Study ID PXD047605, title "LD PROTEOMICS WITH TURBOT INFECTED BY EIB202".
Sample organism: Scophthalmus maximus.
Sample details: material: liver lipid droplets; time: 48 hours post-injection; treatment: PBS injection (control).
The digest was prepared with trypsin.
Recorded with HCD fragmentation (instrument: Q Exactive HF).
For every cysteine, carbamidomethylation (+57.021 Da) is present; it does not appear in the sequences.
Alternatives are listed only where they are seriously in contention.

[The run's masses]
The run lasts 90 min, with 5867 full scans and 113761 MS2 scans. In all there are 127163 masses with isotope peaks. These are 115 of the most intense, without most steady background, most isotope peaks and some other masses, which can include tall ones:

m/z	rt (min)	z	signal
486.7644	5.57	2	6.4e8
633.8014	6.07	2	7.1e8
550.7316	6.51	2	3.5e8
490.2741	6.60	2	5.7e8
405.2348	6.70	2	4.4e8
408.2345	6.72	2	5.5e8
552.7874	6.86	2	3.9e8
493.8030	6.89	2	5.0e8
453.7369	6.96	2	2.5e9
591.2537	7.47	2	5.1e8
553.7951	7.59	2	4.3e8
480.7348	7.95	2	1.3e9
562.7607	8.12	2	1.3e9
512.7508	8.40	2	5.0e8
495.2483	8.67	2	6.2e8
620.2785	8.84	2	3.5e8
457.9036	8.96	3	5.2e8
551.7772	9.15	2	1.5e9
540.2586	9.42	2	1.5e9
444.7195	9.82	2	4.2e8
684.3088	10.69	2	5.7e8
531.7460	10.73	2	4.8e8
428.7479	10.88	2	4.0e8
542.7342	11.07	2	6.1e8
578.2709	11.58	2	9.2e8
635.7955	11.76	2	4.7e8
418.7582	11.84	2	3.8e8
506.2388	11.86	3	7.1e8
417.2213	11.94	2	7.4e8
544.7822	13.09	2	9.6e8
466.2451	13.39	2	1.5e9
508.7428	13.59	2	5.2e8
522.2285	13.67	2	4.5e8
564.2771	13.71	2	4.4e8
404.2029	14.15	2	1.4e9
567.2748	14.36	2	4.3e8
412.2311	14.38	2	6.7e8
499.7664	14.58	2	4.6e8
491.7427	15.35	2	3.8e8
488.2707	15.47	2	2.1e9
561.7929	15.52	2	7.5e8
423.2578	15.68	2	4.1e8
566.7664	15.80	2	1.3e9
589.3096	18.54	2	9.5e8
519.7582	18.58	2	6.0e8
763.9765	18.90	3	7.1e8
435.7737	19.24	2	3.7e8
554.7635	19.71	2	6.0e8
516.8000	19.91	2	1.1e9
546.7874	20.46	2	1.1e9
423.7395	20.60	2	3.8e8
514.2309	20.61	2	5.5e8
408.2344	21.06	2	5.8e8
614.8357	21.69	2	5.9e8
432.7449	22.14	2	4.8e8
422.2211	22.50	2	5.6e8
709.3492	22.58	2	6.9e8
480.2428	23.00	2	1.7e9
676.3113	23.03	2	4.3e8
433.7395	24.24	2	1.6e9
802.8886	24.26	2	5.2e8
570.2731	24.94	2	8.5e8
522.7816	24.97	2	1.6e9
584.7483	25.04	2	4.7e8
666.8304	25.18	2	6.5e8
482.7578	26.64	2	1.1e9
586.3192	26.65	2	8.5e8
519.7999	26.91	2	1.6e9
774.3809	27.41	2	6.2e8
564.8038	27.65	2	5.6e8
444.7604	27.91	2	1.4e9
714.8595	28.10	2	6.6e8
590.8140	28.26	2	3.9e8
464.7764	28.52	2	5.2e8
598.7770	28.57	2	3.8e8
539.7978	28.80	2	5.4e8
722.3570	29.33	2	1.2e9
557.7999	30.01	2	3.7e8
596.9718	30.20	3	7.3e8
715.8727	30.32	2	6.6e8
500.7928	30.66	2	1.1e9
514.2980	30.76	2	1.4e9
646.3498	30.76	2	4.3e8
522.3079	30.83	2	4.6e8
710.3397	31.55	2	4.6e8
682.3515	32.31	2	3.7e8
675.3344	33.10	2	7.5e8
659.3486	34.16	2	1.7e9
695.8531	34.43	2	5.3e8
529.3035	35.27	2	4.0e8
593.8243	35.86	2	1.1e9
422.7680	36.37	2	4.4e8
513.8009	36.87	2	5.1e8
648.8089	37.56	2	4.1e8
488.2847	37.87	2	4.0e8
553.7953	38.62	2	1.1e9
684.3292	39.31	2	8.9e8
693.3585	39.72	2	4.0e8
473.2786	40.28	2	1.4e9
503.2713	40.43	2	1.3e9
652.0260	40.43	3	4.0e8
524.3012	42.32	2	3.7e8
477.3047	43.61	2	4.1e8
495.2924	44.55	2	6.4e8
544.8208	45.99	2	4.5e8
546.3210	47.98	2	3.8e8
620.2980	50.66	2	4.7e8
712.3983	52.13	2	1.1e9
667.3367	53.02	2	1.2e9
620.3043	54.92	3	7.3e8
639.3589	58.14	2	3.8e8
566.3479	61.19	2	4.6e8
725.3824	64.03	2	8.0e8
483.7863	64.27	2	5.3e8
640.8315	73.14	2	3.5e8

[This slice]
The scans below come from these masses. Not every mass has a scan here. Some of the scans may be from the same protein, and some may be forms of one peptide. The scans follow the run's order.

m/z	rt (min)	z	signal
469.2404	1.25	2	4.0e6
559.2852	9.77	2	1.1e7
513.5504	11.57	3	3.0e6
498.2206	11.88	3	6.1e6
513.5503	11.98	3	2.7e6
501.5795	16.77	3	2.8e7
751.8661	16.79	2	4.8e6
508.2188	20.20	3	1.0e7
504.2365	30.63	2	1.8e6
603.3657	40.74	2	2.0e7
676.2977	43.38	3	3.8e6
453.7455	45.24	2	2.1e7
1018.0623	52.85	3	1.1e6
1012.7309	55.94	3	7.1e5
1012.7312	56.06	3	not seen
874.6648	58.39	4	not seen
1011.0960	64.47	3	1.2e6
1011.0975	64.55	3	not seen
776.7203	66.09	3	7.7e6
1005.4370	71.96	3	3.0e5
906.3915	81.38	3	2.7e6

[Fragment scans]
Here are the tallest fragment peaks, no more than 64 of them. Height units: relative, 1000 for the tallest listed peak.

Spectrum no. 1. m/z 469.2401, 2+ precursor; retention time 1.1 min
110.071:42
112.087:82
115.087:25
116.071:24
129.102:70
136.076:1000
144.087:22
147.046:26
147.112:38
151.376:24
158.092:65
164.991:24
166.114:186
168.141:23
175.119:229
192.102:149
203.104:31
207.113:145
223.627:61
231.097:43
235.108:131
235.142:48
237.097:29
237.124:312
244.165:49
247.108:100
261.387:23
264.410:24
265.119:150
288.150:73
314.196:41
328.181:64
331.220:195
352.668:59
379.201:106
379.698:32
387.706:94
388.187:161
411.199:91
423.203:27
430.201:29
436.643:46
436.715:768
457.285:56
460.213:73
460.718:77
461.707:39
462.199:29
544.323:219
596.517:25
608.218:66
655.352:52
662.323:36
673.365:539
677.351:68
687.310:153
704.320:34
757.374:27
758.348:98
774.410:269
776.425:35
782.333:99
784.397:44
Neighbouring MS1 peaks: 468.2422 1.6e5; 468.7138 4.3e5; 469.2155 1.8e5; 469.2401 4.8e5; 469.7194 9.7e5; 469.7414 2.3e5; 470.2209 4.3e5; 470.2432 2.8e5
Proposed peptide: YTESGRPK
Assignment confidence: confident, 99%
Alternatives: -
Protein: Apple domain-containing protein (F2P81_023437, A0A6A4RX04)
Fragment matches: 112.087 imm. R-NH3; 129.102 y1-H2O; 136.076 imm. Y; 147.112 y1; 203.104 int(TE-CO); 231.097 int(TE); 237.124 a2; 244.165 y2; 247.108 b2-H2O; 265.119 b2; 328.181 y6-H2O++; 379.201 y7-NH3++; 387.706 y7++; 457.285 y4; 460.718 parent-NH3++; 544.323 y5; 655.352 y6-H2O; 673.365 y6; 757.374 y7-NH3; 774.410 y7

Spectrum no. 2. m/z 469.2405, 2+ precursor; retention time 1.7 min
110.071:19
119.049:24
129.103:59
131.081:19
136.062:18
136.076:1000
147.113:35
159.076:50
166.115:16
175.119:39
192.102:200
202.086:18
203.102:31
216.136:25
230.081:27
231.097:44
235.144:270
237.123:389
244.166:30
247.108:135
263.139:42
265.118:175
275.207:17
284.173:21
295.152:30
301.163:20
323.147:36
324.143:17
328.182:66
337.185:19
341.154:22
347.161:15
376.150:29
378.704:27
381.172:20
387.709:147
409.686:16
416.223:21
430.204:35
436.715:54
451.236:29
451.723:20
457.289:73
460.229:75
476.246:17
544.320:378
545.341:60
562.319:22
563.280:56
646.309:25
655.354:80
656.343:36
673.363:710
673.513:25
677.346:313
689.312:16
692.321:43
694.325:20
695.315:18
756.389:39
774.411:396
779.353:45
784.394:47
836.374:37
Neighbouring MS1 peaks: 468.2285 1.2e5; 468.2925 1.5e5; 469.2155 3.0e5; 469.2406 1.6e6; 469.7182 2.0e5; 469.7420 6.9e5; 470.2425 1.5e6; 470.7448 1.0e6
Same precursor as scan 1. Shared peaks include scan 1's b2, y1, y2, y4, y5, y6, y7 and y7++.
Proposed peptide: YTESGRPK
Assignment confidence: confident, 99%
Alternatives: -
Protein: Apple domain-containing protein (F2P81_023437, A0A6A4RX04)
Fragment matches: 129.103 y1-H2O; 136.076 imm. Y; 147.113 y1; 203.102 int(TE-CO); 231.097 int(TE); 237.123 a2; 244.166 y2; 247.108 b2-H2O; 265.118 b2; 301.163 int(SGR); 328.182 y6-H2O++; 337.185 y6++; 376.150 b3-H2O; 378.704 y7-H2O++; 387.709 y7++; 430.204 int(ESGR); 457.289 y4; 544.320 y5; 655.354 y6-H2O; 656.343 y6-NH3; 673.363 y6; 774.411 y7
Further peaks fit a co-eluting peptide: TGSESSVDR (2+, m/z 469.21): 159.076 b2; 175.119 y1; 476.246 y4; 563.280 y5; 692.321 y6; 779.353 y7; 836.374 y8

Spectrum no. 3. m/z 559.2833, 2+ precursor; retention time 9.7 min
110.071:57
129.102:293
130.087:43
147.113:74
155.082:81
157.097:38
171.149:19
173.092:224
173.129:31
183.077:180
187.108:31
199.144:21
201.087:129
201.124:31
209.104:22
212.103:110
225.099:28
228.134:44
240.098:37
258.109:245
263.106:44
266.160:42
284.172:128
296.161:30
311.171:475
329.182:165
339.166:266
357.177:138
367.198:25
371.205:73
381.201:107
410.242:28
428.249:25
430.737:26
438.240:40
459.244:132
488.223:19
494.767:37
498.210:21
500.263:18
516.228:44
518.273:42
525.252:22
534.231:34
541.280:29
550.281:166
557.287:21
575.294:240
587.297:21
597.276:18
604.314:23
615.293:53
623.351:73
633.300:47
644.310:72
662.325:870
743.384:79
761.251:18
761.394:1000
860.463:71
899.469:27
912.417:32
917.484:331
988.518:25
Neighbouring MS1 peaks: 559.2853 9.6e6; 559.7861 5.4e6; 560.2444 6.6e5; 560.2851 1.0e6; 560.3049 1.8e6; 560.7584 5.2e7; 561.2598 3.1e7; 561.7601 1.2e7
Proposed peptide: EAGVVSGFSHK
Assignment confidence: confident, 99%
Alternatives: -
Protein: Apple domain-containing protein (F2P81_023437, A0A6A4RX04)
Fragment matches: 110.071 imm. H; 129.102 y1-H2O; 130.087 y1-NH3; 147.113 y1; 157.097 int(GV); 171.149 int(VV-CO); 173.092 a2; 183.077 b2-H2O; 187.108 int(VS); 199.144 int(VV); 201.087 b2; 225.099 int(SH); 228.134 int(AGV); 240.098 b3-H2O; 258.109 b3; 266.160 y2-H2O; 284.172 y2; 329.182 a4; 339.166 b4-H2O; 357.177 b4; 371.205 y3; 381.201 y7++; 430.737 y8++; 459.244 y9++; 494.767 y10++; 500.263 y4-H2O; 518.273 y4; 550.281 parent-H2O++; 557.287 y5-H2O; 575.294 y5; 644.310 y6-H2O; 662.325 y6; 743.384 y7-H2O; 761.394 y7; 860.463 y8; 899.469 y9-H2O; 917.484 y9; 988.518 y10

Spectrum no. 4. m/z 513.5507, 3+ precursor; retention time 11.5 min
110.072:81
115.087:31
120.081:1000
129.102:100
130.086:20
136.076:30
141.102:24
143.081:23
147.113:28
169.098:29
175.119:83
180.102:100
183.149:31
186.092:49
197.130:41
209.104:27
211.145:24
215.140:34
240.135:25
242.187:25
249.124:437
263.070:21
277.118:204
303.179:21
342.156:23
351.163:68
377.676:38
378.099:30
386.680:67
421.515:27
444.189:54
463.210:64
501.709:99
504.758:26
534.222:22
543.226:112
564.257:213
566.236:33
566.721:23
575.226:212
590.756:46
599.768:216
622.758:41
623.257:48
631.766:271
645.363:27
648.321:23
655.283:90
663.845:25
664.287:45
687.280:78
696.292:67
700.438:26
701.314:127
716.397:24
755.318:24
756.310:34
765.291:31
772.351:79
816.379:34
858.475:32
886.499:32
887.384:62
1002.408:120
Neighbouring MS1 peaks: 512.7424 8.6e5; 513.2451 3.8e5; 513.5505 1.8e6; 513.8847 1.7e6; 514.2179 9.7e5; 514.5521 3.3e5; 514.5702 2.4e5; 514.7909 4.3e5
Proposed peptide: FELM[Oxidation]DDAHTCQR
Assignment confidence: confident, 99%
Alternatives: -
Protein: Apple domain-containing protein (F2P81_023437, A0A6A4RX04)
Fragment matches: 110.072 imm. H; 120.081 imm. F; 175.119 y1; 209.104 int(AH); 249.124 a2; 263.070 int(M[Oxidation]D); 277.118 b2; 303.179 y2; 342.156 y5-H2O++; 351.163 y5++; 377.676 y6-H2O++; 378.099 int(M[Oxidation]DD); 386.680 y6++; 421.515 y10+++; 444.189 y7++; 463.210 y3; 501.709 y8++; 543.226 y9-CH4SO++; 564.257 y4; 575.226 y9++; 599.768 y10-CH4SO++; 622.758 y10-H2O++; 623.257 y10-NH3++; 631.766 y10++; 664.287 y11-CH4SO++; 687.280 y11-H2O++; 696.292 y11++; 701.314 y5; 755.318 y6-NH3; 772.351 y6; 887.384 y7; 1002.408 y8

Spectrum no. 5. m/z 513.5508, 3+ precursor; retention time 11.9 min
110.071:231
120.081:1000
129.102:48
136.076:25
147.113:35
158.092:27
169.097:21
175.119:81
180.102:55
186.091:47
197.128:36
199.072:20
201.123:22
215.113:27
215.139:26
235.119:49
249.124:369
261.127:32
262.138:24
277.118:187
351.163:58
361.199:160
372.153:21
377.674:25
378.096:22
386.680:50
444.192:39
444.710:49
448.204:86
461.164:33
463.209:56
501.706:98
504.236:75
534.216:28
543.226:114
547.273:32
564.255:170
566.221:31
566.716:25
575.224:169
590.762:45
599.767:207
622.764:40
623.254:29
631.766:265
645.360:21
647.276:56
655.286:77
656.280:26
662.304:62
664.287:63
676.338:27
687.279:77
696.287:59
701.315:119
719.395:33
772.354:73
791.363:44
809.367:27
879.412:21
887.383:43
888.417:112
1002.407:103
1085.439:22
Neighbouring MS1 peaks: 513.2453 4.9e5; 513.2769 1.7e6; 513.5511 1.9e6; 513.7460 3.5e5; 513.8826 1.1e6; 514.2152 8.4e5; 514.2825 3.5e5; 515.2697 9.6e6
Same precursor as scan 4 and at about the same time. Shared peaks include that scan's y6++, y7, y7++, y8, y8++, y9++, y10++ and y11++.
Proposed peptide: FELM[Oxidation]DDAHTCQR
Assignment confidence: confident, 99%
Alternatives: -
Protein: Apple domain-containing protein (F2P81_023437, A0A6A4RX04)
Fragment matches: 110.071 imm. H; 120.081 imm. F; 158.092 y1-NH3; 175.119 y1; 249.124 a2; 261.127 int(LM[Oxidation]); 277.118 b2; 351.163 y5++; 377.674 y6-H2O++; 378.096 int(M[Oxidation]DD); 386.680 y6++; 444.192 y7++; 463.209 y3; 501.706 y8++; 543.226 y9-CH4SO++; 564.255 y4; 566.221 y9-H2O++; 566.716 y9-NH3++; 575.224 y9++; 599.767 y10-CH4SO++; 622.764 y10-H2O++; 623.254 y10-NH3++; 631.766 y10++; 664.287 y11-CH4SO++; 687.279 y11-H2O++; 696.287 y11++; 701.315 y5; 772.354 y6; 887.383 y7; 1002.407 y8; 1085.439 y9-CH4SO
Further peaks fit a co-eluting peptide: ESFDVGEDK (2+, m/z 513.22): 147.113 y1; 262.138 y2; 448.204 y4; 547.273 y5; 662.304 y6; 809.367 y7

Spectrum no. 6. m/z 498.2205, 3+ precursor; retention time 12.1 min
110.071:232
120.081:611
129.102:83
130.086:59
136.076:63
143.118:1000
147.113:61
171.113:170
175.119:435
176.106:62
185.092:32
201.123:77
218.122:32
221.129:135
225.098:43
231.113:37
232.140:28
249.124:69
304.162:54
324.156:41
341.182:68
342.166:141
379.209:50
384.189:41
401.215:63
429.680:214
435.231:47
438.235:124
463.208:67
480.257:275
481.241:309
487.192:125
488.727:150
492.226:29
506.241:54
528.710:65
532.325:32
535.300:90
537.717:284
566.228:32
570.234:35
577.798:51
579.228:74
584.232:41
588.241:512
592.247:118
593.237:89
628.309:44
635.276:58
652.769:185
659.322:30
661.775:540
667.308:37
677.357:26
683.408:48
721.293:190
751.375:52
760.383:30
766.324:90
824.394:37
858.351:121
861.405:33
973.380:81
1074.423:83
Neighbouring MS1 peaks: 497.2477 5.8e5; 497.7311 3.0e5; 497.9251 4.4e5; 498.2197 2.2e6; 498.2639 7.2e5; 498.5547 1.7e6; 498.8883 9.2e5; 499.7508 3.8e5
Proposed peptide: GLFTTDHEECQR
Assignment confidence: confident, 99%
Alternatives: -
Protein: Apple domain-containing protein (F2P81_023437, A0A6A4RX04)
Fragment matches: 110.071 imm. H; 120.081 imm. F; 143.118 a2; 171.113 b2; 175.119 y1; 221.129 int(FT-CO); 231.113 int(FT-H2O); 249.124 int(FT); 401.215 b4-H2O; 429.680 y6++; 463.208 y3; 487.192 y7++; 528.710 y8-H2O++; 537.717 y8++; 588.241 y9++; 592.247 y4; 652.769 y10-H2O++; 661.775 y10++; 721.293 y5; 858.351 y6; 973.380 y7; 1074.423 y8

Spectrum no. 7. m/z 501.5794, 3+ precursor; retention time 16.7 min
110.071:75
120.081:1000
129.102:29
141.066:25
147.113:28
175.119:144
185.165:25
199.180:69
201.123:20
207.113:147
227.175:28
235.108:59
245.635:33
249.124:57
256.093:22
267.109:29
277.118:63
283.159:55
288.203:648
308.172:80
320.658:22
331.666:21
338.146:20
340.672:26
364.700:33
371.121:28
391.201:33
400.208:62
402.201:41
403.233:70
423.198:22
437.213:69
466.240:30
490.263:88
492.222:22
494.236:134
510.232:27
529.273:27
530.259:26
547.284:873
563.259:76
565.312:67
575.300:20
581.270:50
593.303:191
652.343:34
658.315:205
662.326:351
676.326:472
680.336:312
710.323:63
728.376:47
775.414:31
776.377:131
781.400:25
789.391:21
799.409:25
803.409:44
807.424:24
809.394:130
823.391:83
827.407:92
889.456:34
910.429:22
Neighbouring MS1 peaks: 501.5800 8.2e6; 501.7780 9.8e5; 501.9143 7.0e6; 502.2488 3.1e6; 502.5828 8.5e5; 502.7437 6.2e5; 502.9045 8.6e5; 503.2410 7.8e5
Proposed peptide: VAHEGVSFEGSDIR
Assignment confidence: confident, 99%
Alternatives: -
Protein: Apple domain-containing protein (F2P81_023437, A0A6A4RX04)
Fragment matches: 110.071 imm. H; 120.081 imm. F; 175.119 y1; 207.113 int(SF-CO); 235.108 int(SF); 245.635 y4++; 249.124 int(FE-CO); 267.109 int(HE); 277.118 int(FE); 288.203 y2; 308.172 b3; 331.666 b7-H2O++; 338.146 int(AHE); 340.672 b7++; 403.233 y3; 423.198 int(HEGV); 437.213 b4; 466.240 a5; 490.263 y4; 494.236 b5; 529.273 y5-H2O; 530.259 y5-NH3; 547.284 y5; 565.312 a6; 593.303 b6; 652.343 a7; 658.315 y6-H2O; 662.326 b7-H2O; 676.326 y6; 680.336 b7; 799.409 a8; 809.394 b8-H2O; 823.391 y7; 827.407 b8; 910.429 y8

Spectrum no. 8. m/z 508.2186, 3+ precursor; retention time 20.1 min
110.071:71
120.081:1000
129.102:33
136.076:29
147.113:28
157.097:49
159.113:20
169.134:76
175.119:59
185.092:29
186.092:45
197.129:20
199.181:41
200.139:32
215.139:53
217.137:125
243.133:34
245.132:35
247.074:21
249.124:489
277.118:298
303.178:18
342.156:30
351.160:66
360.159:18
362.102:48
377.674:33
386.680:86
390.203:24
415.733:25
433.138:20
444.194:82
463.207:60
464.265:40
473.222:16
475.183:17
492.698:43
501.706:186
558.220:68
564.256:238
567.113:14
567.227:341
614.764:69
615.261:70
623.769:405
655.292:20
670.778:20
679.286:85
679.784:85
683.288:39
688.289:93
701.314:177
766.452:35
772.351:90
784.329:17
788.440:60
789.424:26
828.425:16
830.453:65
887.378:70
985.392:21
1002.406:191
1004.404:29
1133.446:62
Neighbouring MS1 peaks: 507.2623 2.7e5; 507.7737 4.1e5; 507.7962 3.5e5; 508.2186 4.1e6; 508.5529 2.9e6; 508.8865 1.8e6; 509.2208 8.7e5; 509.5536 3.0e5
Against scan 4, this peptide measures about 16.00 Da lighter. Shared peaks include scan 4's y5, y5++, y6, y6++, y7, y7++, y8 and y8++. Moved by the same mass, divided by the ion's charge: that scan's y9++ to 567.227, y10++ to 623.769, y11++ to 688.289.
Proposed peptide: FELMDDAHTCQR
Assignment confidence: confident, 99%
Alternatives: -
Protein: Apple domain-containing protein (F2P81_023437, A0A6A4RX04)
Fragment matches: 110.071 imm. H; 120.081 imm. F; 175.119 y1; 215.139 int(EL-CO); 217.137 int(LM-CO); 243.133 int(EL); 245.132 int(LM); 247.074 int(MD); 249.124 a2; 277.118 b2; 303.178 y2; 342.156 y5-H2O++; 351.160 y5++; 360.159 int(LMD); 362.102 int(MDD); 377.674 y6-H2O++; 386.680 y6++; 390.203 b3; 433.138 int(MDDA); 444.194 y7++; 463.207 y3; 475.183 int(LMDD); 492.698 y8-H2O++; 501.706 y8++; 558.220 y9-H2O++; 564.256 y4; 567.227 y9++; 614.764 y10-H2O++; 615.261 y10-NH3++; 623.769 y10++; 679.286 y11-H2O++; 679.784 y11-H2O++ isotope; 688.289 y11++; 701.314 y5; 772.351 y6; 887.378 y7; 1002.406 y8; 1133.446 y9

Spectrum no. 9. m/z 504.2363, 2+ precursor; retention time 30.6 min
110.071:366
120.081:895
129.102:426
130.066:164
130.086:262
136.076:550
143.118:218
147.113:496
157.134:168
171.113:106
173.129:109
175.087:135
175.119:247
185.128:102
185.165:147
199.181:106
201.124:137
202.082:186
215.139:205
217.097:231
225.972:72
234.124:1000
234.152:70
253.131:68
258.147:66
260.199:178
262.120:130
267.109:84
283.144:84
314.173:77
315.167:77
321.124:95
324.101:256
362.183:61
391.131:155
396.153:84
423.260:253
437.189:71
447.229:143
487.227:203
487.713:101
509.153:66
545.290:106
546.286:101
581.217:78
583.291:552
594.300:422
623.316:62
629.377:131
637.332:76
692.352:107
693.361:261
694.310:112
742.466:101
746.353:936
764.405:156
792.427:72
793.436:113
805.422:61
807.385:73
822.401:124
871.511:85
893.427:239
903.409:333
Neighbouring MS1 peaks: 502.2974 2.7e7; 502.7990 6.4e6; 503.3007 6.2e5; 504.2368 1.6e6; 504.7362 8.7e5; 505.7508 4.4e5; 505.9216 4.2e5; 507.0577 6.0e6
Proposed peptide: NFYCYLK
Assignment confidence: confident, 99%
Alternatives: -
Protein: Apple domain-containing protein (F2P81_023437, A0A6A4RX04)
Fragment matches: 120.081 imm. F; 129.102 y1-H2O; 130.086 y1-NH3; 136.076 imm. Y; 147.113 y1; 234.124 a2; 260.199 y2; 262.120 b2; 324.101 int(YC); 423.260 y3; 437.189 int(CYL); 583.291 y4; 746.353 y5; 893.427 y6

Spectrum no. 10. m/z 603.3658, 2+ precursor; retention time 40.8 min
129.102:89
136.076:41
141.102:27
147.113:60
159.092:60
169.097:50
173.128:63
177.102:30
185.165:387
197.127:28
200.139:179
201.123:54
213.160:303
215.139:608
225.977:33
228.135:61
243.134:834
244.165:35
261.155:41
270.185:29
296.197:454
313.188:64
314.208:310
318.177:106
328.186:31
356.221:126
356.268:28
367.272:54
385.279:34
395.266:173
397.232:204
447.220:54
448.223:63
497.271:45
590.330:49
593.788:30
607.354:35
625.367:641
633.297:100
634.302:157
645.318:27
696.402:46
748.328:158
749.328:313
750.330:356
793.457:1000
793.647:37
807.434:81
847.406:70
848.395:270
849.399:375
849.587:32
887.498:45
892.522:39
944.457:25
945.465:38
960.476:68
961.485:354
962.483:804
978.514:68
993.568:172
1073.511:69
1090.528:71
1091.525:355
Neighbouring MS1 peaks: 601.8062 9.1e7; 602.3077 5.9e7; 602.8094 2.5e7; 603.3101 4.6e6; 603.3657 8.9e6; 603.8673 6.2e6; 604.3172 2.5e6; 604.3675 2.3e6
Proposed peptide: VITVPAPPNIGK
Assignment confidence: fairly confident, 95%
Alternatives: -
Protein: Apple domain-containing protein (F2P81_023437, A0A6A4RX04)
Fragment matches: 129.102 y1-H2O; 147.113 y1; 185.165 a2; 213.160 b2; 296.197 b3-H2O; 313.188 y6++; 314.208 b3; 395.266 b4-H2O; 397.232 y8++; 590.330 int(PAPPNI); 625.367 y6; 696.402 y7; 793.457 y8; 892.522 y9; 993.568 y10
Further peaks fit a co-eluting peptide: IELVDWEGNK (2+, m/z 601.80): 243.134 b2; 261.155 y2; 318.177 y3; 356.221 b3; 447.220 y4; 633.297 y5; 748.328 y6; 960.476 y8

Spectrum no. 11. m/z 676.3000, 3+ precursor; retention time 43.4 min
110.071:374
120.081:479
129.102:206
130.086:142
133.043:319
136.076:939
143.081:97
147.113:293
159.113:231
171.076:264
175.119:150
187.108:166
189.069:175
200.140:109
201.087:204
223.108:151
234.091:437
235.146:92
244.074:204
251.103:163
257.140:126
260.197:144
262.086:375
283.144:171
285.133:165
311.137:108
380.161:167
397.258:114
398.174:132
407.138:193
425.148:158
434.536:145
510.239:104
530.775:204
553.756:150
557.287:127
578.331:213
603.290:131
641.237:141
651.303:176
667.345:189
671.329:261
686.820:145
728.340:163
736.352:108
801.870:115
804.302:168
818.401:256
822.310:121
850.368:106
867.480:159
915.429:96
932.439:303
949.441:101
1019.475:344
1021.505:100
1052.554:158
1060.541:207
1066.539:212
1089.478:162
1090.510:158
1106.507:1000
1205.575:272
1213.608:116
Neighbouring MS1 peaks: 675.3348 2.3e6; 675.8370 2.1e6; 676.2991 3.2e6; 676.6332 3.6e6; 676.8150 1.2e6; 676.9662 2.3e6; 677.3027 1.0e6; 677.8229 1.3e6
Proposed peptide: CTYFSYVSSNFNCHLK
Assignment confidence: confident, 99%
Alternatives: -
Protein: Apple domain-containing protein (F2P81_023437, A0A6A4RX04)
Fragment matches: 110.071 imm. H; 120.081 imm. F; 129.102 y1-H2O; 130.086 y1-NH3; 133.043 a1; 136.076 imm. Y; 147.113 y1; 159.113 int(VS-CO); 187.108 int(VS); 223.108 int(SY-CO); 234.091 a2; 244.074 b2-H2O; 251.103 int(SY); 260.197 y2; 262.086 b2; 283.144 int(YF-CO); 311.137 int(YF); 380.161 int(YFS-H2O); 397.258 y3; 398.174 int(YFS); 407.138 b3-H2O; 425.148 b3; 510.239 y8++; 553.756 y9++; 557.287 y4; 603.290 y10++; 641.237 b5-H2O; 671.329 y5; 728.340 y12++; 801.870 y13++; 804.302 b6-H2O; 818.401 y6; 822.310 b6; 932.439 y7; 1019.475 y8; 1089.478 y9-NH3; 1106.507 y9; 1205.575 y10

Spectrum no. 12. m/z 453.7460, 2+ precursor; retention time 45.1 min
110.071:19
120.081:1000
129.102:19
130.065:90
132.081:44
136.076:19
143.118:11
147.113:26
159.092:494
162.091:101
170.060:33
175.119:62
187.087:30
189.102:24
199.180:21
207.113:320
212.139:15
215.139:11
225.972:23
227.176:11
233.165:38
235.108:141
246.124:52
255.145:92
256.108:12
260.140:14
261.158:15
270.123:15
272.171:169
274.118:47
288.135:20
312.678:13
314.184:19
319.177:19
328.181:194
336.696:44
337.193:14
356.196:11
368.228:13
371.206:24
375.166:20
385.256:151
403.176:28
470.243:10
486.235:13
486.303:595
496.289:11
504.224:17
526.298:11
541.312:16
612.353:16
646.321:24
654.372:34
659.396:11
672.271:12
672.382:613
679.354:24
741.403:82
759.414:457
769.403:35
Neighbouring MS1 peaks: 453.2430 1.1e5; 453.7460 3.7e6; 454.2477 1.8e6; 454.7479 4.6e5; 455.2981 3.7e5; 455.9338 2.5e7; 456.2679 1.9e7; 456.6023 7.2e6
Proposed peptide: FSWTIPR
Assignment confidence: confident, 99%
Alternatives: -
Protein: Apple domain-containing protein (F2P81_023437, A0A6A4RX04)
Fragment matches: 120.081 imm. F; 159.092 imm. W; 175.119 y1; 207.113 a2; 215.139 int(TI); 235.108 b2; 246.124 int(SW-CO); 255.145 y2-NH3; 256.108 int(SW-H2O); 260.140 int(WT-CO); 270.123 int(WT-H2O); 272.171 y2; 274.118 int(SW); 288.135 int(WT); 328.181 y5-NH3++; 336.696 y5++; 368.228 y3-NH3; 371.206 y6-H2O++; 375.166 int(SWT); 385.256 y3; 403.176 b3-H2O; 486.303 y4; 504.224 b4-H2O; 654.372 y5-H2O; 672.382 y5; 741.403 y6-H2O; 759.414 y6

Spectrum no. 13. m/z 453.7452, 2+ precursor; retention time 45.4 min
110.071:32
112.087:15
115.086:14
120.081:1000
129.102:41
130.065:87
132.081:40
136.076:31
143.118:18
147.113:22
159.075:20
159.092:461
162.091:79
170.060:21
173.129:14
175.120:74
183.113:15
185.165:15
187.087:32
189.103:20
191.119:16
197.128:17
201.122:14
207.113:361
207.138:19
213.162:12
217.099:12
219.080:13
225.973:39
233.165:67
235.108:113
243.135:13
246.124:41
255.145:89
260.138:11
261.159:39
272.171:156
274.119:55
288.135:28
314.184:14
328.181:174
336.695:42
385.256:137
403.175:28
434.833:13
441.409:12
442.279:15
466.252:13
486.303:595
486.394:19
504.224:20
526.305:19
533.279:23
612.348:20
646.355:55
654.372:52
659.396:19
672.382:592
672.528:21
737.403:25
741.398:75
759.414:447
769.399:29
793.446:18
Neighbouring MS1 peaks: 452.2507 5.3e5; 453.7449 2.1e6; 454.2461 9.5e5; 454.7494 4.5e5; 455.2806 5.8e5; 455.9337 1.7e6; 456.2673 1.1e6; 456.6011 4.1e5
The same precursor as scan 12 and at about the same time. Shared peaks include scan 12's b2, y1, y2, y3, y4, y5, y5++ and y6.
Proposed peptide: FSWTIPR
Assignment confidence: confident, 99%
Alternatives: -
Protein: Apple domain-containing protein (F2P81_023437, A0A6A4RX04)
Fragment matches: 112.087 imm. R-NH3; 120.081 imm. F; 159.092 imm. W; 175.120 y1; 207.113 a2; 217.099 b2-H2O; 235.108 b2; 246.124 int(SW-CO); 255.145 y2-NH3; 260.138 int(WT-CO); 272.171 y2; 274.119 int(SW); 288.135 int(WT); 328.181 y5-NH3++; 336.695 y5++; 385.256 y3; 403.175 b3-H2O; 486.303 y4; 504.224 b4-H2O; 654.372 y5-H2O; 672.382 y5; 741.398 y6-H2O; 759.414 y6

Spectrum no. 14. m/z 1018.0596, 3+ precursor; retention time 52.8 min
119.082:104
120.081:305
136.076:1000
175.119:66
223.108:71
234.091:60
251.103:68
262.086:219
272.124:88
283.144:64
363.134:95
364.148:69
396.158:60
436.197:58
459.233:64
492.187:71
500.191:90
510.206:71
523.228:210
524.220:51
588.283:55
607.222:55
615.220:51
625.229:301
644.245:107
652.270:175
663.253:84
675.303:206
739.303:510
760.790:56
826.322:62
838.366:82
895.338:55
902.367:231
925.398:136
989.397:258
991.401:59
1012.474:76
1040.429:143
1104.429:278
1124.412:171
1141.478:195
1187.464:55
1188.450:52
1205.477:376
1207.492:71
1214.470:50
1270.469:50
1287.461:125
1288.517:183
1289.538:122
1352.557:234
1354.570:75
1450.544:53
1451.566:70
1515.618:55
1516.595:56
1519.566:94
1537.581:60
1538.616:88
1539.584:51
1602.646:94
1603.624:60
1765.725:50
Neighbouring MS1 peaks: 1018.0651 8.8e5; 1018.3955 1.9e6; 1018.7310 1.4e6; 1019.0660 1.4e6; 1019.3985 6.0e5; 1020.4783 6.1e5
Proposed peptide: TCTFDPNCQYYSYFTDSYSESNM[Oxidation]R
Assignment confidence: confident, 99%
Alternatives: -
Protein: Apple domain-containing protein (F2P81_023437, A0A6A4RX04)
Fragment matches: 120.081 imm. F; 136.076 imm. Y; 175.119 y1; 223.108 int(YS-CO); 234.091 a2; 251.103 int(YS); 262.086 b2; 363.134 b3; 364.148 int(TFD); 436.197 y3; 459.233 y4-CH4SO; 492.187 b4-H2O; 500.191 int(PNCQ); 510.206 b4; 523.228 y4; 607.222 b5-H2O; 615.220 int(CQYY); 625.229 b5; 652.270 y5; 663.253 int(PNCQY); 675.303 y6-CH4SO; 739.303 y6; 826.322 int(PNCQYY); 838.366 y7-CH4SO; 902.367 y7; 925.398 y8-CH4SO; 989.397 y8; 1040.429 y9-CH4SO; 1104.429 y9; 1124.412 b9; 1141.478 y10-CH4SO; 1187.464 y10-H2O; 1188.450 y10-NH3; 1205.477 y10; 1214.470 y19++; 1270.469 b10-NH3; 1287.461 b10; 1352.557 y11; 1450.544 b11; 1515.618 y12; 1519.566 b12-H2O; 1537.581 b12; 1602.646 y13; 1765.725 y14

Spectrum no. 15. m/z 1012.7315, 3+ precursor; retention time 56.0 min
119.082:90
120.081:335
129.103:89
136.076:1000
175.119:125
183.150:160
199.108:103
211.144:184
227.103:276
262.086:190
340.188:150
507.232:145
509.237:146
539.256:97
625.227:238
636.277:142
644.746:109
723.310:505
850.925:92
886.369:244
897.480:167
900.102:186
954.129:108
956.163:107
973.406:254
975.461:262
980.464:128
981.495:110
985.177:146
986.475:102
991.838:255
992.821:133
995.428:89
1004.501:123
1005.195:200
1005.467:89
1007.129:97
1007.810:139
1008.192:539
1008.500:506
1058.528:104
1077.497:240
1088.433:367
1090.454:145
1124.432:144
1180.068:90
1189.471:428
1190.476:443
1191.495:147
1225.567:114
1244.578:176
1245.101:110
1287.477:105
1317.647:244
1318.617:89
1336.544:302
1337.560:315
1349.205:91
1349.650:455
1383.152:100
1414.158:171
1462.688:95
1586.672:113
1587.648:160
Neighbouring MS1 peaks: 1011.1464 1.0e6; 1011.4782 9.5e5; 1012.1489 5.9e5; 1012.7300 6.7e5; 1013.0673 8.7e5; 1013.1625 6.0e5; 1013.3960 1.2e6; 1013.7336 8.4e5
Against scan 14, the neutral mass is about 15.98 Da lighter. Recurring here: scan 14's b2, b5, b10 and y1. Moved by the same mass: scan 14's y4 to 507.232, y5 to 636.277, y6 to 723.310, y7 to 886.369, y8 to 973.406.
Proposed peptide: TCTFDPNCQYYSYFTDSYSESNMR
Assignment confidence: confident, 99%
Alternatives: -
Protein: Apple domain-containing protein (F2P81_023437, A0A6A4RX04)
Fragment matches: 120.081 imm. F; 136.076 imm. Y; 175.119 y1; 262.086 b2; 507.232 y4; 625.227 b5; 636.277 y5; 723.310 y6; 886.369 y7; 973.406 y8; 1088.433 y9; 1189.471 y10; 1190.476 y10 isotope; 1287.477 b10; 1336.544 y11

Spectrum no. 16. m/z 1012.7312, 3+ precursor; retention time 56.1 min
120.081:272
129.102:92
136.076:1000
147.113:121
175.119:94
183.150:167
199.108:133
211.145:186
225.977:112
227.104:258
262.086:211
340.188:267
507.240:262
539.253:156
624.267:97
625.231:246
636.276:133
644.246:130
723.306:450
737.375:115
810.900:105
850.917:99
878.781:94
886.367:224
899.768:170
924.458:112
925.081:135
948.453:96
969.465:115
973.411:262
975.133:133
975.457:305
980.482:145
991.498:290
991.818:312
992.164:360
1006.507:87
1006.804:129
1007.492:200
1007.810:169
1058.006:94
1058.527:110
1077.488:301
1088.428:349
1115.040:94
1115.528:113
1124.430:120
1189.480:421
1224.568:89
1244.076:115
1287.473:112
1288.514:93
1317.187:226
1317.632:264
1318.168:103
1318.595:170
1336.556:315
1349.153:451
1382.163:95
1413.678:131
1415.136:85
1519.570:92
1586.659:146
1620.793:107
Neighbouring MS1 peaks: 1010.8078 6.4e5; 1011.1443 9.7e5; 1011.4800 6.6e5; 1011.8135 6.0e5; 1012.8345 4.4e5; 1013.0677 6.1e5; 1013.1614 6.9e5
The same precursor as scan 15 and at about the same time. Recurring here: scan 15's y4, y5, y6, y7, y8, y9, y10 and y11.
Proposed peptide: TCTFDPNCQYYSYFTDSYSESNMR
Assignment confidence: confident, 99%
Alternatives: -
Protein: Apple domain-containing protein (F2P81_023437, A0A6A4RX04)
Fragment matches: 120.081 imm. F; 136.076 imm. Y; 175.119 y1; 262.086 b2; 507.240 y4; 625.231 b5; 636.276 y5; 723.306 y6; 886.367 y7; 973.411 y8; 1088.428 y9; 1124.430 b9; 1189.480 y10; 1287.473 b10; 1336.556 y11; 1519.570 b12-H2O; 1586.659 y13

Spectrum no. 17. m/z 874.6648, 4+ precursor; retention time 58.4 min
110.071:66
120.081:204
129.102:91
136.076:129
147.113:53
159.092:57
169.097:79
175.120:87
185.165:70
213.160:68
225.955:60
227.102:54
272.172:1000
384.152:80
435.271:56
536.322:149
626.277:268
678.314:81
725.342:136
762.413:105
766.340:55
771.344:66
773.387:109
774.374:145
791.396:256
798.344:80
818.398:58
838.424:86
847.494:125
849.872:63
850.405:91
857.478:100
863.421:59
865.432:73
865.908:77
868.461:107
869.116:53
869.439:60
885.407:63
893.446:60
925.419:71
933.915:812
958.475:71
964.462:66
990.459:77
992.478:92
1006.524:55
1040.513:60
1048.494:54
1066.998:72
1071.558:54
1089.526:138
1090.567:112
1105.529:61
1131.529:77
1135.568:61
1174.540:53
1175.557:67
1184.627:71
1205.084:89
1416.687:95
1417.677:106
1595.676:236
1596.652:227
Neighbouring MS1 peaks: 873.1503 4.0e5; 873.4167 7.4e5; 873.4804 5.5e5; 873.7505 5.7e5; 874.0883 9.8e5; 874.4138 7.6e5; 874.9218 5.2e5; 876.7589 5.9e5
Proposed peptide: LFSNTDIPGNDLEVLPAASPEHCQALCSADPR selected as M+1
Assignment confidence: fairly confident, 90%
Alternatives: -
Protein: Apple domain-containing protein (F2P81_023437, A0A6A4RX04)
Fragment matches: 110.071 imm. H; 120.081 imm. F; 169.097 int(PA); 175.120 y1; 185.165 int(VL-CO); 213.160 int(VL); 227.102 int(PE); 272.172 y2; 384.152 int(PGND); 626.277 int(PGNDLE); 678.314 b6; 773.387 b7-H2O; 774.374 y21+++; 791.396 b7; 849.872 y15++; 933.915 y17++; 990.459 y18++; 1174.540 b11

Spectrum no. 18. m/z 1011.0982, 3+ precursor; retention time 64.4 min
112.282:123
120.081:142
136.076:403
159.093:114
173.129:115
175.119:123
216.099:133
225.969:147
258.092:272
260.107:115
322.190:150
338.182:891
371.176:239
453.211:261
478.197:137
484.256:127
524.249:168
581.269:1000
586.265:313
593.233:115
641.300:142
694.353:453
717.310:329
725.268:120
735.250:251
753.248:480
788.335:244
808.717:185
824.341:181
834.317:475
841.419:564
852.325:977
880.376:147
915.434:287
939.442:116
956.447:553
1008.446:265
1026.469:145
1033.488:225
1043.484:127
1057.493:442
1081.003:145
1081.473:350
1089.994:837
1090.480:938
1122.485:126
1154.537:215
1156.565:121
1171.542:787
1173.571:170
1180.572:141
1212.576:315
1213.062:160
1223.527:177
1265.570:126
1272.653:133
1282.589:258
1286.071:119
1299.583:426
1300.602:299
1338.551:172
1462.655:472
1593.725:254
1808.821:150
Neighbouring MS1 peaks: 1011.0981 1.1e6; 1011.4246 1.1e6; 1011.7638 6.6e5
Proposed peptide: VCDSGSM[Oxidation]VPCLSQMYQNTDFLGADYR selected as M+1
Assignment confidence: confident, 98%
Alternatives: -
Protein: Apple domain-containing protein (F2P81_023437, A0A6A4RX04)
Fragment matches: 120.081 imm. F; 136.076 imm. Y; 175.119 y1; 216.099 int(SQ); 258.092 int(PC); 260.107 b2; 338.182 y2; 371.176 int(PCL); 453.211 y3; 478.197 int(NTDF); 524.249 y4; 581.269 y5; 586.265 y10++; 641.300 y11-H2O++; 694.353 y6; 717.310 int(PCLSQM); 735.250 b7-H2O; 753.248 b7; 788.335 y13-H2O++; 834.317 b8-H2O; 841.419 y7; 852.325 b8; 956.447 y8; 1057.493 y9; 1081.473 y18-NH3++; 1089.994 y18++; 1171.542 y10; 1282.589 y11-NH3; 1299.583 y11; 1462.655 y12; 1593.725 y13; 1808.821 y15

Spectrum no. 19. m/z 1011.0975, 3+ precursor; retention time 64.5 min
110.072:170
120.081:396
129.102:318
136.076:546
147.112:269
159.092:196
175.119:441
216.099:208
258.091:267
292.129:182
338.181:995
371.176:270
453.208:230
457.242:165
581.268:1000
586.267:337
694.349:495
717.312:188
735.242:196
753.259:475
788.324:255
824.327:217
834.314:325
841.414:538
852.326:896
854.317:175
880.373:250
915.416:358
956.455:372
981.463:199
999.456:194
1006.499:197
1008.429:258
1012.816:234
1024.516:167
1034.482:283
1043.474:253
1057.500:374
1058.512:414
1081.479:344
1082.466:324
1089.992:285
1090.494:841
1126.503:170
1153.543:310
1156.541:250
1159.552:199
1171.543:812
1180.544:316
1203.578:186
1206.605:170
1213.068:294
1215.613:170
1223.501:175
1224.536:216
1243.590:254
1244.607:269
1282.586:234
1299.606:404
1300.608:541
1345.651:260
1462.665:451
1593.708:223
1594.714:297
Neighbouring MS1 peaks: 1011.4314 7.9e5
Proposed peptide: VCDSGSM[Oxidation]VPCLSQMYQNTDFLGADYR selected as M+1
Assignment confidence: confident, 98%
Alternatives: -
Protein: Apple domain-containing protein (F2P81_023437, A0A6A4RX04)
Fragment matches: 120.081 imm. F; 136.076 imm. Y; 175.119 y1; 216.099 int(SQ); 258.091 int(PC); 292.129 int(YQ); 338.181 y2; 371.176 int(PCL); 453.208 y3; 581.268 y5; 586.267 y10++; 694.349 y6; 717.312 int(PCLSQM); 735.242 b7-H2O; 753.259 b7; 788.324 b8-CH4SO; 824.327 a8; 834.314 b8-H2O; 841.414 y7; 852.326 b8; 956.455 y8; 1057.500 y9; 1058.512 y9 isotope; 1081.479 y18-NH3++; 1089.992 y18++; 1090.494 y18++ isotope; 1153.543 y10-H2O; 1171.543 y10; 1282.586 y11-NH3; 1299.606 y11; 1300.608 y11 isotope; 1462.665 y12; 1593.708 y13; 1594.714 y13 isotope

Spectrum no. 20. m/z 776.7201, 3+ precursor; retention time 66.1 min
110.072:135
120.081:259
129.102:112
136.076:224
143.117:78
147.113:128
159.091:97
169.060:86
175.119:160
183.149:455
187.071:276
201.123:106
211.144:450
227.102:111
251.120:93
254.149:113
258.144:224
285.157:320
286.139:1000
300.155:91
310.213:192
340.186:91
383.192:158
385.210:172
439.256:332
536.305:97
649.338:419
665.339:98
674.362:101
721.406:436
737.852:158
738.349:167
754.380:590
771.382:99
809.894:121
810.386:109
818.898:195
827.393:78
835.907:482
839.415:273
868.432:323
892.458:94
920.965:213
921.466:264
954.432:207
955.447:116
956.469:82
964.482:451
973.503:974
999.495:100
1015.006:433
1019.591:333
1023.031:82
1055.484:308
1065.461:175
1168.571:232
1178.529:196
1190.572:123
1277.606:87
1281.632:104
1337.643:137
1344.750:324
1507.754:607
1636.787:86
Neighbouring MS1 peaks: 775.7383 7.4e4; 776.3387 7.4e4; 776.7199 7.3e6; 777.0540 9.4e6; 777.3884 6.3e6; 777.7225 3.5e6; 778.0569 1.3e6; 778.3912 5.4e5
Proposed peptide: EGITSGLPVHFCQLDNNWLK
Assignment confidence: confident, 99%
Alternatives: -
Protein: Apple domain-containing protein (F2P81_023437, A0A6A4RX04)
Fragment matches: 110.072 imm. H; 120.081 imm. F; 129.102 y1-H2O; 147.113 y1; 159.091 imm. W; 169.060 b2-H2O; 187.071 b2; 258.144 int(SGL); 300.155 b3; 310.213 int(LPV); 383.192 b4-H2O; 674.362 y5; 737.852 y11++; 738.349 y11++ isotope; 771.382 y6-H2O; 818.898 b15-H2O++; 827.393 y13-NH3++; 835.907 y13++; 892.458 y14++; 920.965 y15++; 921.466 y15++ isotope; 964.482 y16++; 973.503 b10-H2O; 1015.006 y17++; 1190.572 y9; 1337.643 y10; 1636.787 b15-H2O

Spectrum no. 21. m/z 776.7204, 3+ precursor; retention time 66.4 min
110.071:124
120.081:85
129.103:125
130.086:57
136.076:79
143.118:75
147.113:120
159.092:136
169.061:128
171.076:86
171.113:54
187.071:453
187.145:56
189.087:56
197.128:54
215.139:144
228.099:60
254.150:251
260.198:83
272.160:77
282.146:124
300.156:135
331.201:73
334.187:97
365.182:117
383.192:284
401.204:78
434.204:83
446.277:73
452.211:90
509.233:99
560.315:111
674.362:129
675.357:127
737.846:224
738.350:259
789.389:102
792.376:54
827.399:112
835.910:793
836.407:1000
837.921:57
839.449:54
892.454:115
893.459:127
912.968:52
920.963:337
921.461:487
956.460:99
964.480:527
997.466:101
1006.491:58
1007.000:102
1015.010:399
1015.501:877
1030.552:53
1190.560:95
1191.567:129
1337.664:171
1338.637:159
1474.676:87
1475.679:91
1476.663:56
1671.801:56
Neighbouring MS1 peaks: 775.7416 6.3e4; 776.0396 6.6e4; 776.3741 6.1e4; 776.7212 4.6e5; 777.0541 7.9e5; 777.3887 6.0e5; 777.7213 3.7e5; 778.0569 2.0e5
The same precursor as scan 20 and at about the same time. Shared peaks include scan 20's y5, y9, y11++, y13++, y14++, y15++, y16++ and y17++.
Proposed peptide: EGITSGLPVHFCQLDNNWLK
Assignment confidence: confident, 99%
Alternatives: -
Protein: Apple domain-containing protein (F2P81_023437, A0A6A4RX04)
Fragment matches: 110.071 imm. H; 120.081 imm. F; 129.103 y1-H2O; 130.086 y1-NH3; 143.118 int(GI-CO); 147.113 y1; 159.092 imm. W; 169.061 b2-H2O; 171.076 int(TS-H2O); 171.113 int(GI); 187.071 b2; 187.145 int(IT-CO); 189.087 int(TS); 197.128 int(PV); 215.139 int(IT); 260.198 y2; 272.160 a3; 282.146 b3-H2O; 300.156 b3; 334.187 int(PVH); 383.192 b4-H2O; 401.204 b4; 446.277 y3; 560.315 y4; 674.362 y5; 737.846 y11++; 738.350 y11++ isotope; 789.389 y6; 827.399 y13-NH3++; 835.910 y13++; 836.407 y13++ isotope; 892.454 y14++; 920.963 y15++; 921.461 y15++ isotope; 964.480 y16++; 1006.491 y17-NH3++; 1007.000 y17-NH3++ isotope; 1015.010 y17++; 1190.560 y9; 1191.567 y9 isotope; 1474.676 y11; 1475.679 y11 isotope

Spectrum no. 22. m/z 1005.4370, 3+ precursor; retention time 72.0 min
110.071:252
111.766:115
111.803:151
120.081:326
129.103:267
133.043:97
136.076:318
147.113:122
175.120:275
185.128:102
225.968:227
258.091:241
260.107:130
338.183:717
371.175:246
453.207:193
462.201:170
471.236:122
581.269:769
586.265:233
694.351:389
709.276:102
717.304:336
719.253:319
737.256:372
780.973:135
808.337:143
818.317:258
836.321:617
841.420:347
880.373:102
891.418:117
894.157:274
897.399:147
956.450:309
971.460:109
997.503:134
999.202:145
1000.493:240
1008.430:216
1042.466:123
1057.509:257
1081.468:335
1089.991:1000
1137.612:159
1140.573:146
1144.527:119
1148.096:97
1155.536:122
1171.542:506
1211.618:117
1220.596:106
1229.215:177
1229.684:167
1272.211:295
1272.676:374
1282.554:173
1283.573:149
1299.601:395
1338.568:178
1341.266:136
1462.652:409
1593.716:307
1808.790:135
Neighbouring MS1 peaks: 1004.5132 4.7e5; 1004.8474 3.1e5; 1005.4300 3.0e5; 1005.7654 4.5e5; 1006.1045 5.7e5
Proposed peptide: VCDSGSMVPCLSQMYQNTDFLGADYR
Assignment confidence: fairly confident, 90%
Alternatives: -
Protein: Apple domain-containing protein (F2P81_023437, A0A6A4RX04)
Fragment matches: 120.081 imm. F; 133.043 imm. C(cam); 136.076 imm. Y; 175.120 y1; 258.091 int(PC); 260.107 b2; 338.183 y2; 371.175 int(PCL); 453.207 y3; 581.269 y5; 586.265 y10++; 694.351 y6; 717.304 int(PCLSQM); 719.253 b7-H2O; 737.256 b7; 808.337 a8; 818.317 b8-H2O; 836.321 b8; 841.420 y7; 956.450 y8; 1057.509 y9; 1081.468 y18-NH3++; 1089.991 y18++; 1171.542 y10; 1282.554 y11-NH3; 1299.601 y11; 1462.652 y12; 1593.716 y13; 1808.790 y15

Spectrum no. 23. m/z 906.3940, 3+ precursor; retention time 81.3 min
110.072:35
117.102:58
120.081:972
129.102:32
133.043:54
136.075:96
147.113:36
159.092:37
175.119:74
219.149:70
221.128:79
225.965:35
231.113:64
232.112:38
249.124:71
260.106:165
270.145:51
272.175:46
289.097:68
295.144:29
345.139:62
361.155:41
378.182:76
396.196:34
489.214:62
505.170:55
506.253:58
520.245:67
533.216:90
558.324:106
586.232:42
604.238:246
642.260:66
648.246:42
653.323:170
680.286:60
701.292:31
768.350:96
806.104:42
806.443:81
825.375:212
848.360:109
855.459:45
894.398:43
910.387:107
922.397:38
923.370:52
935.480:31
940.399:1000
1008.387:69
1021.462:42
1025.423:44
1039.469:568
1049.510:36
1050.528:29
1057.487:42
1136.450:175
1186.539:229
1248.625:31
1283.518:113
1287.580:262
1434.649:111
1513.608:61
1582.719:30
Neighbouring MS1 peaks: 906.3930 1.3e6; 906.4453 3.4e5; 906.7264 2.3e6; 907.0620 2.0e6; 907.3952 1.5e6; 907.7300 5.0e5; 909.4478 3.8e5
Proposed peptide: VCTQDPFCQFFTFVN[Deamidated]GDFTTER
Assignment confidence: confident, 99%
Alternatives: -
Protein: Apple domain-containing protein (F2P81_023437, A0A6A4RX04)
Fragment matches: 120.081 imm. F; 133.043 imm. C(cam); 175.119 y1; 221.128 int(FT-CO); 231.113 int(FT-H2O); 232.112 a2; 249.124 int(FT); 260.106 b2; 289.097 int(CQ); 295.144 int(FF); 345.139 int(TQD); 361.155 b3; 489.214 b4; 505.170 int(CTQD); 506.253 y4; 520.245 y9++; 533.216 int(PFCQ); 586.232 b5-H2O; 604.238 b5; 653.323 y5; 680.286 int(PFCQF); 701.292 b6; 768.350 y6; 825.375 y7; 848.360 b7; 922.397 y8-H2O; 923.370 y8-NH3; 940.399 y8; 1008.387 b8; 1021.462 y9-H2O; 1039.469 y9; 1136.450 b9; 1186.539 y10; 1283.518 b10; 1287.580 y11; 1434.649 y12; 1513.608 b12-H2O

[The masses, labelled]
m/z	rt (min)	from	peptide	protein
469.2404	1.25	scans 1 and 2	YTESGRPK	Apple domain-containing protein (A0A6A4RX04)
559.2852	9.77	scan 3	EAGVVSGFSHK	Apple domain-containing protein (A0A6A4RX04)
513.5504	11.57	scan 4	FELM[Oxidation]DDAHTCQR	Apple domain-containing protein (A0A6A4RX04)
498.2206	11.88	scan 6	GLFTTDHEECQR	Apple domain-containing protein (A0A6A4RX04)
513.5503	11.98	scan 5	FELM[Oxidation]DDAHTCQR	Apple domain-containing protein (A0A6A4RX04)
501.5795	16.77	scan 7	VAHEGVSFEGSDIR	Apple domain-containing protein (A0A6A4RX04)
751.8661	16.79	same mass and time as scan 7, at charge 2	VAHEGVSFEGSDIR	Apple domain-containing protein (A0A6A4RX04)
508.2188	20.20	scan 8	FELMDDAHTCQR	Apple domain-containing protein (A0A6A4RX04)
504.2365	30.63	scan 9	NFYCYLK	Apple domain-containing protein (A0A6A4RX04)
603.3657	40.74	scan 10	VITVPAPPNIGK	Apple domain-containing protein (A0A6A4RX04)
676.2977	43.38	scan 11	CTYFSYVSSNFNCHLK	Apple domain-containing protein (A0A6A4RX04)
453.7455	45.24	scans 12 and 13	FSWTIPR	Apple domain-containing protein (A0A6A4RX04)
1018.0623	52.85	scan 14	TCTFDPNCQYYSYFTDSYSESNM[Oxidation]R	Apple domain-containing protein (A0A6A4RX04)
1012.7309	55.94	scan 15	TCTFDPNCQYYSYFTDSYSESNMR	Apple domain-containing protein (A0A6A4RX04)
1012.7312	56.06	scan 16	TCTFDPNCQYYSYFTDSYSESNMR	Apple domain-containing protein (A0A6A4RX04)
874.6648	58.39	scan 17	LFSNTDIPGNDLEVLPAASPEHCQALCSADPR selected as M+1	Apple domain-containing protein (A0A6A4RX04)
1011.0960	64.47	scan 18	VCDSGSM[Oxidation]VPCLSQMYQNTDFLGADYR selected as M+1	Apple domain-containing protein (A0A6A4RX04)
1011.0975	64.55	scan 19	VCDSGSM[Oxidation]VPCLSQMYQNTDFLGADYR selected as M+1	Apple domain-containing protein (A0A6A4RX04)
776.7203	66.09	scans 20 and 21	EGITSGLPVHFCQLDNNWLK	Apple domain-containing protein (A0A6A4RX04)
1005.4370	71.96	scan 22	VCDSGSMVPCLSQMYQNTDFLGADYR	Apple domain-containing protein (A0A6A4RX04)
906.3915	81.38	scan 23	VCTQDPFCQFFTFVN[Deamidated]GDFTTER	Apple domain-containing protein (A0A6A4RX04)

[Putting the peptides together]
- Scans 1, 2, 3, 4, 5, 6, 7, 8, 9, 10, 11, 12, 13, 14, 15, 16, 17, 18, 19, 20, 21, 22 and 23: 14 peptides of Apple domain-containing protein (F2P81_023437, A0A6A4RX04). These scans cover residues 577-591, 607-666, 675-681, 688-698, 713-760, 772-841 and 849-860 of its 874 residues.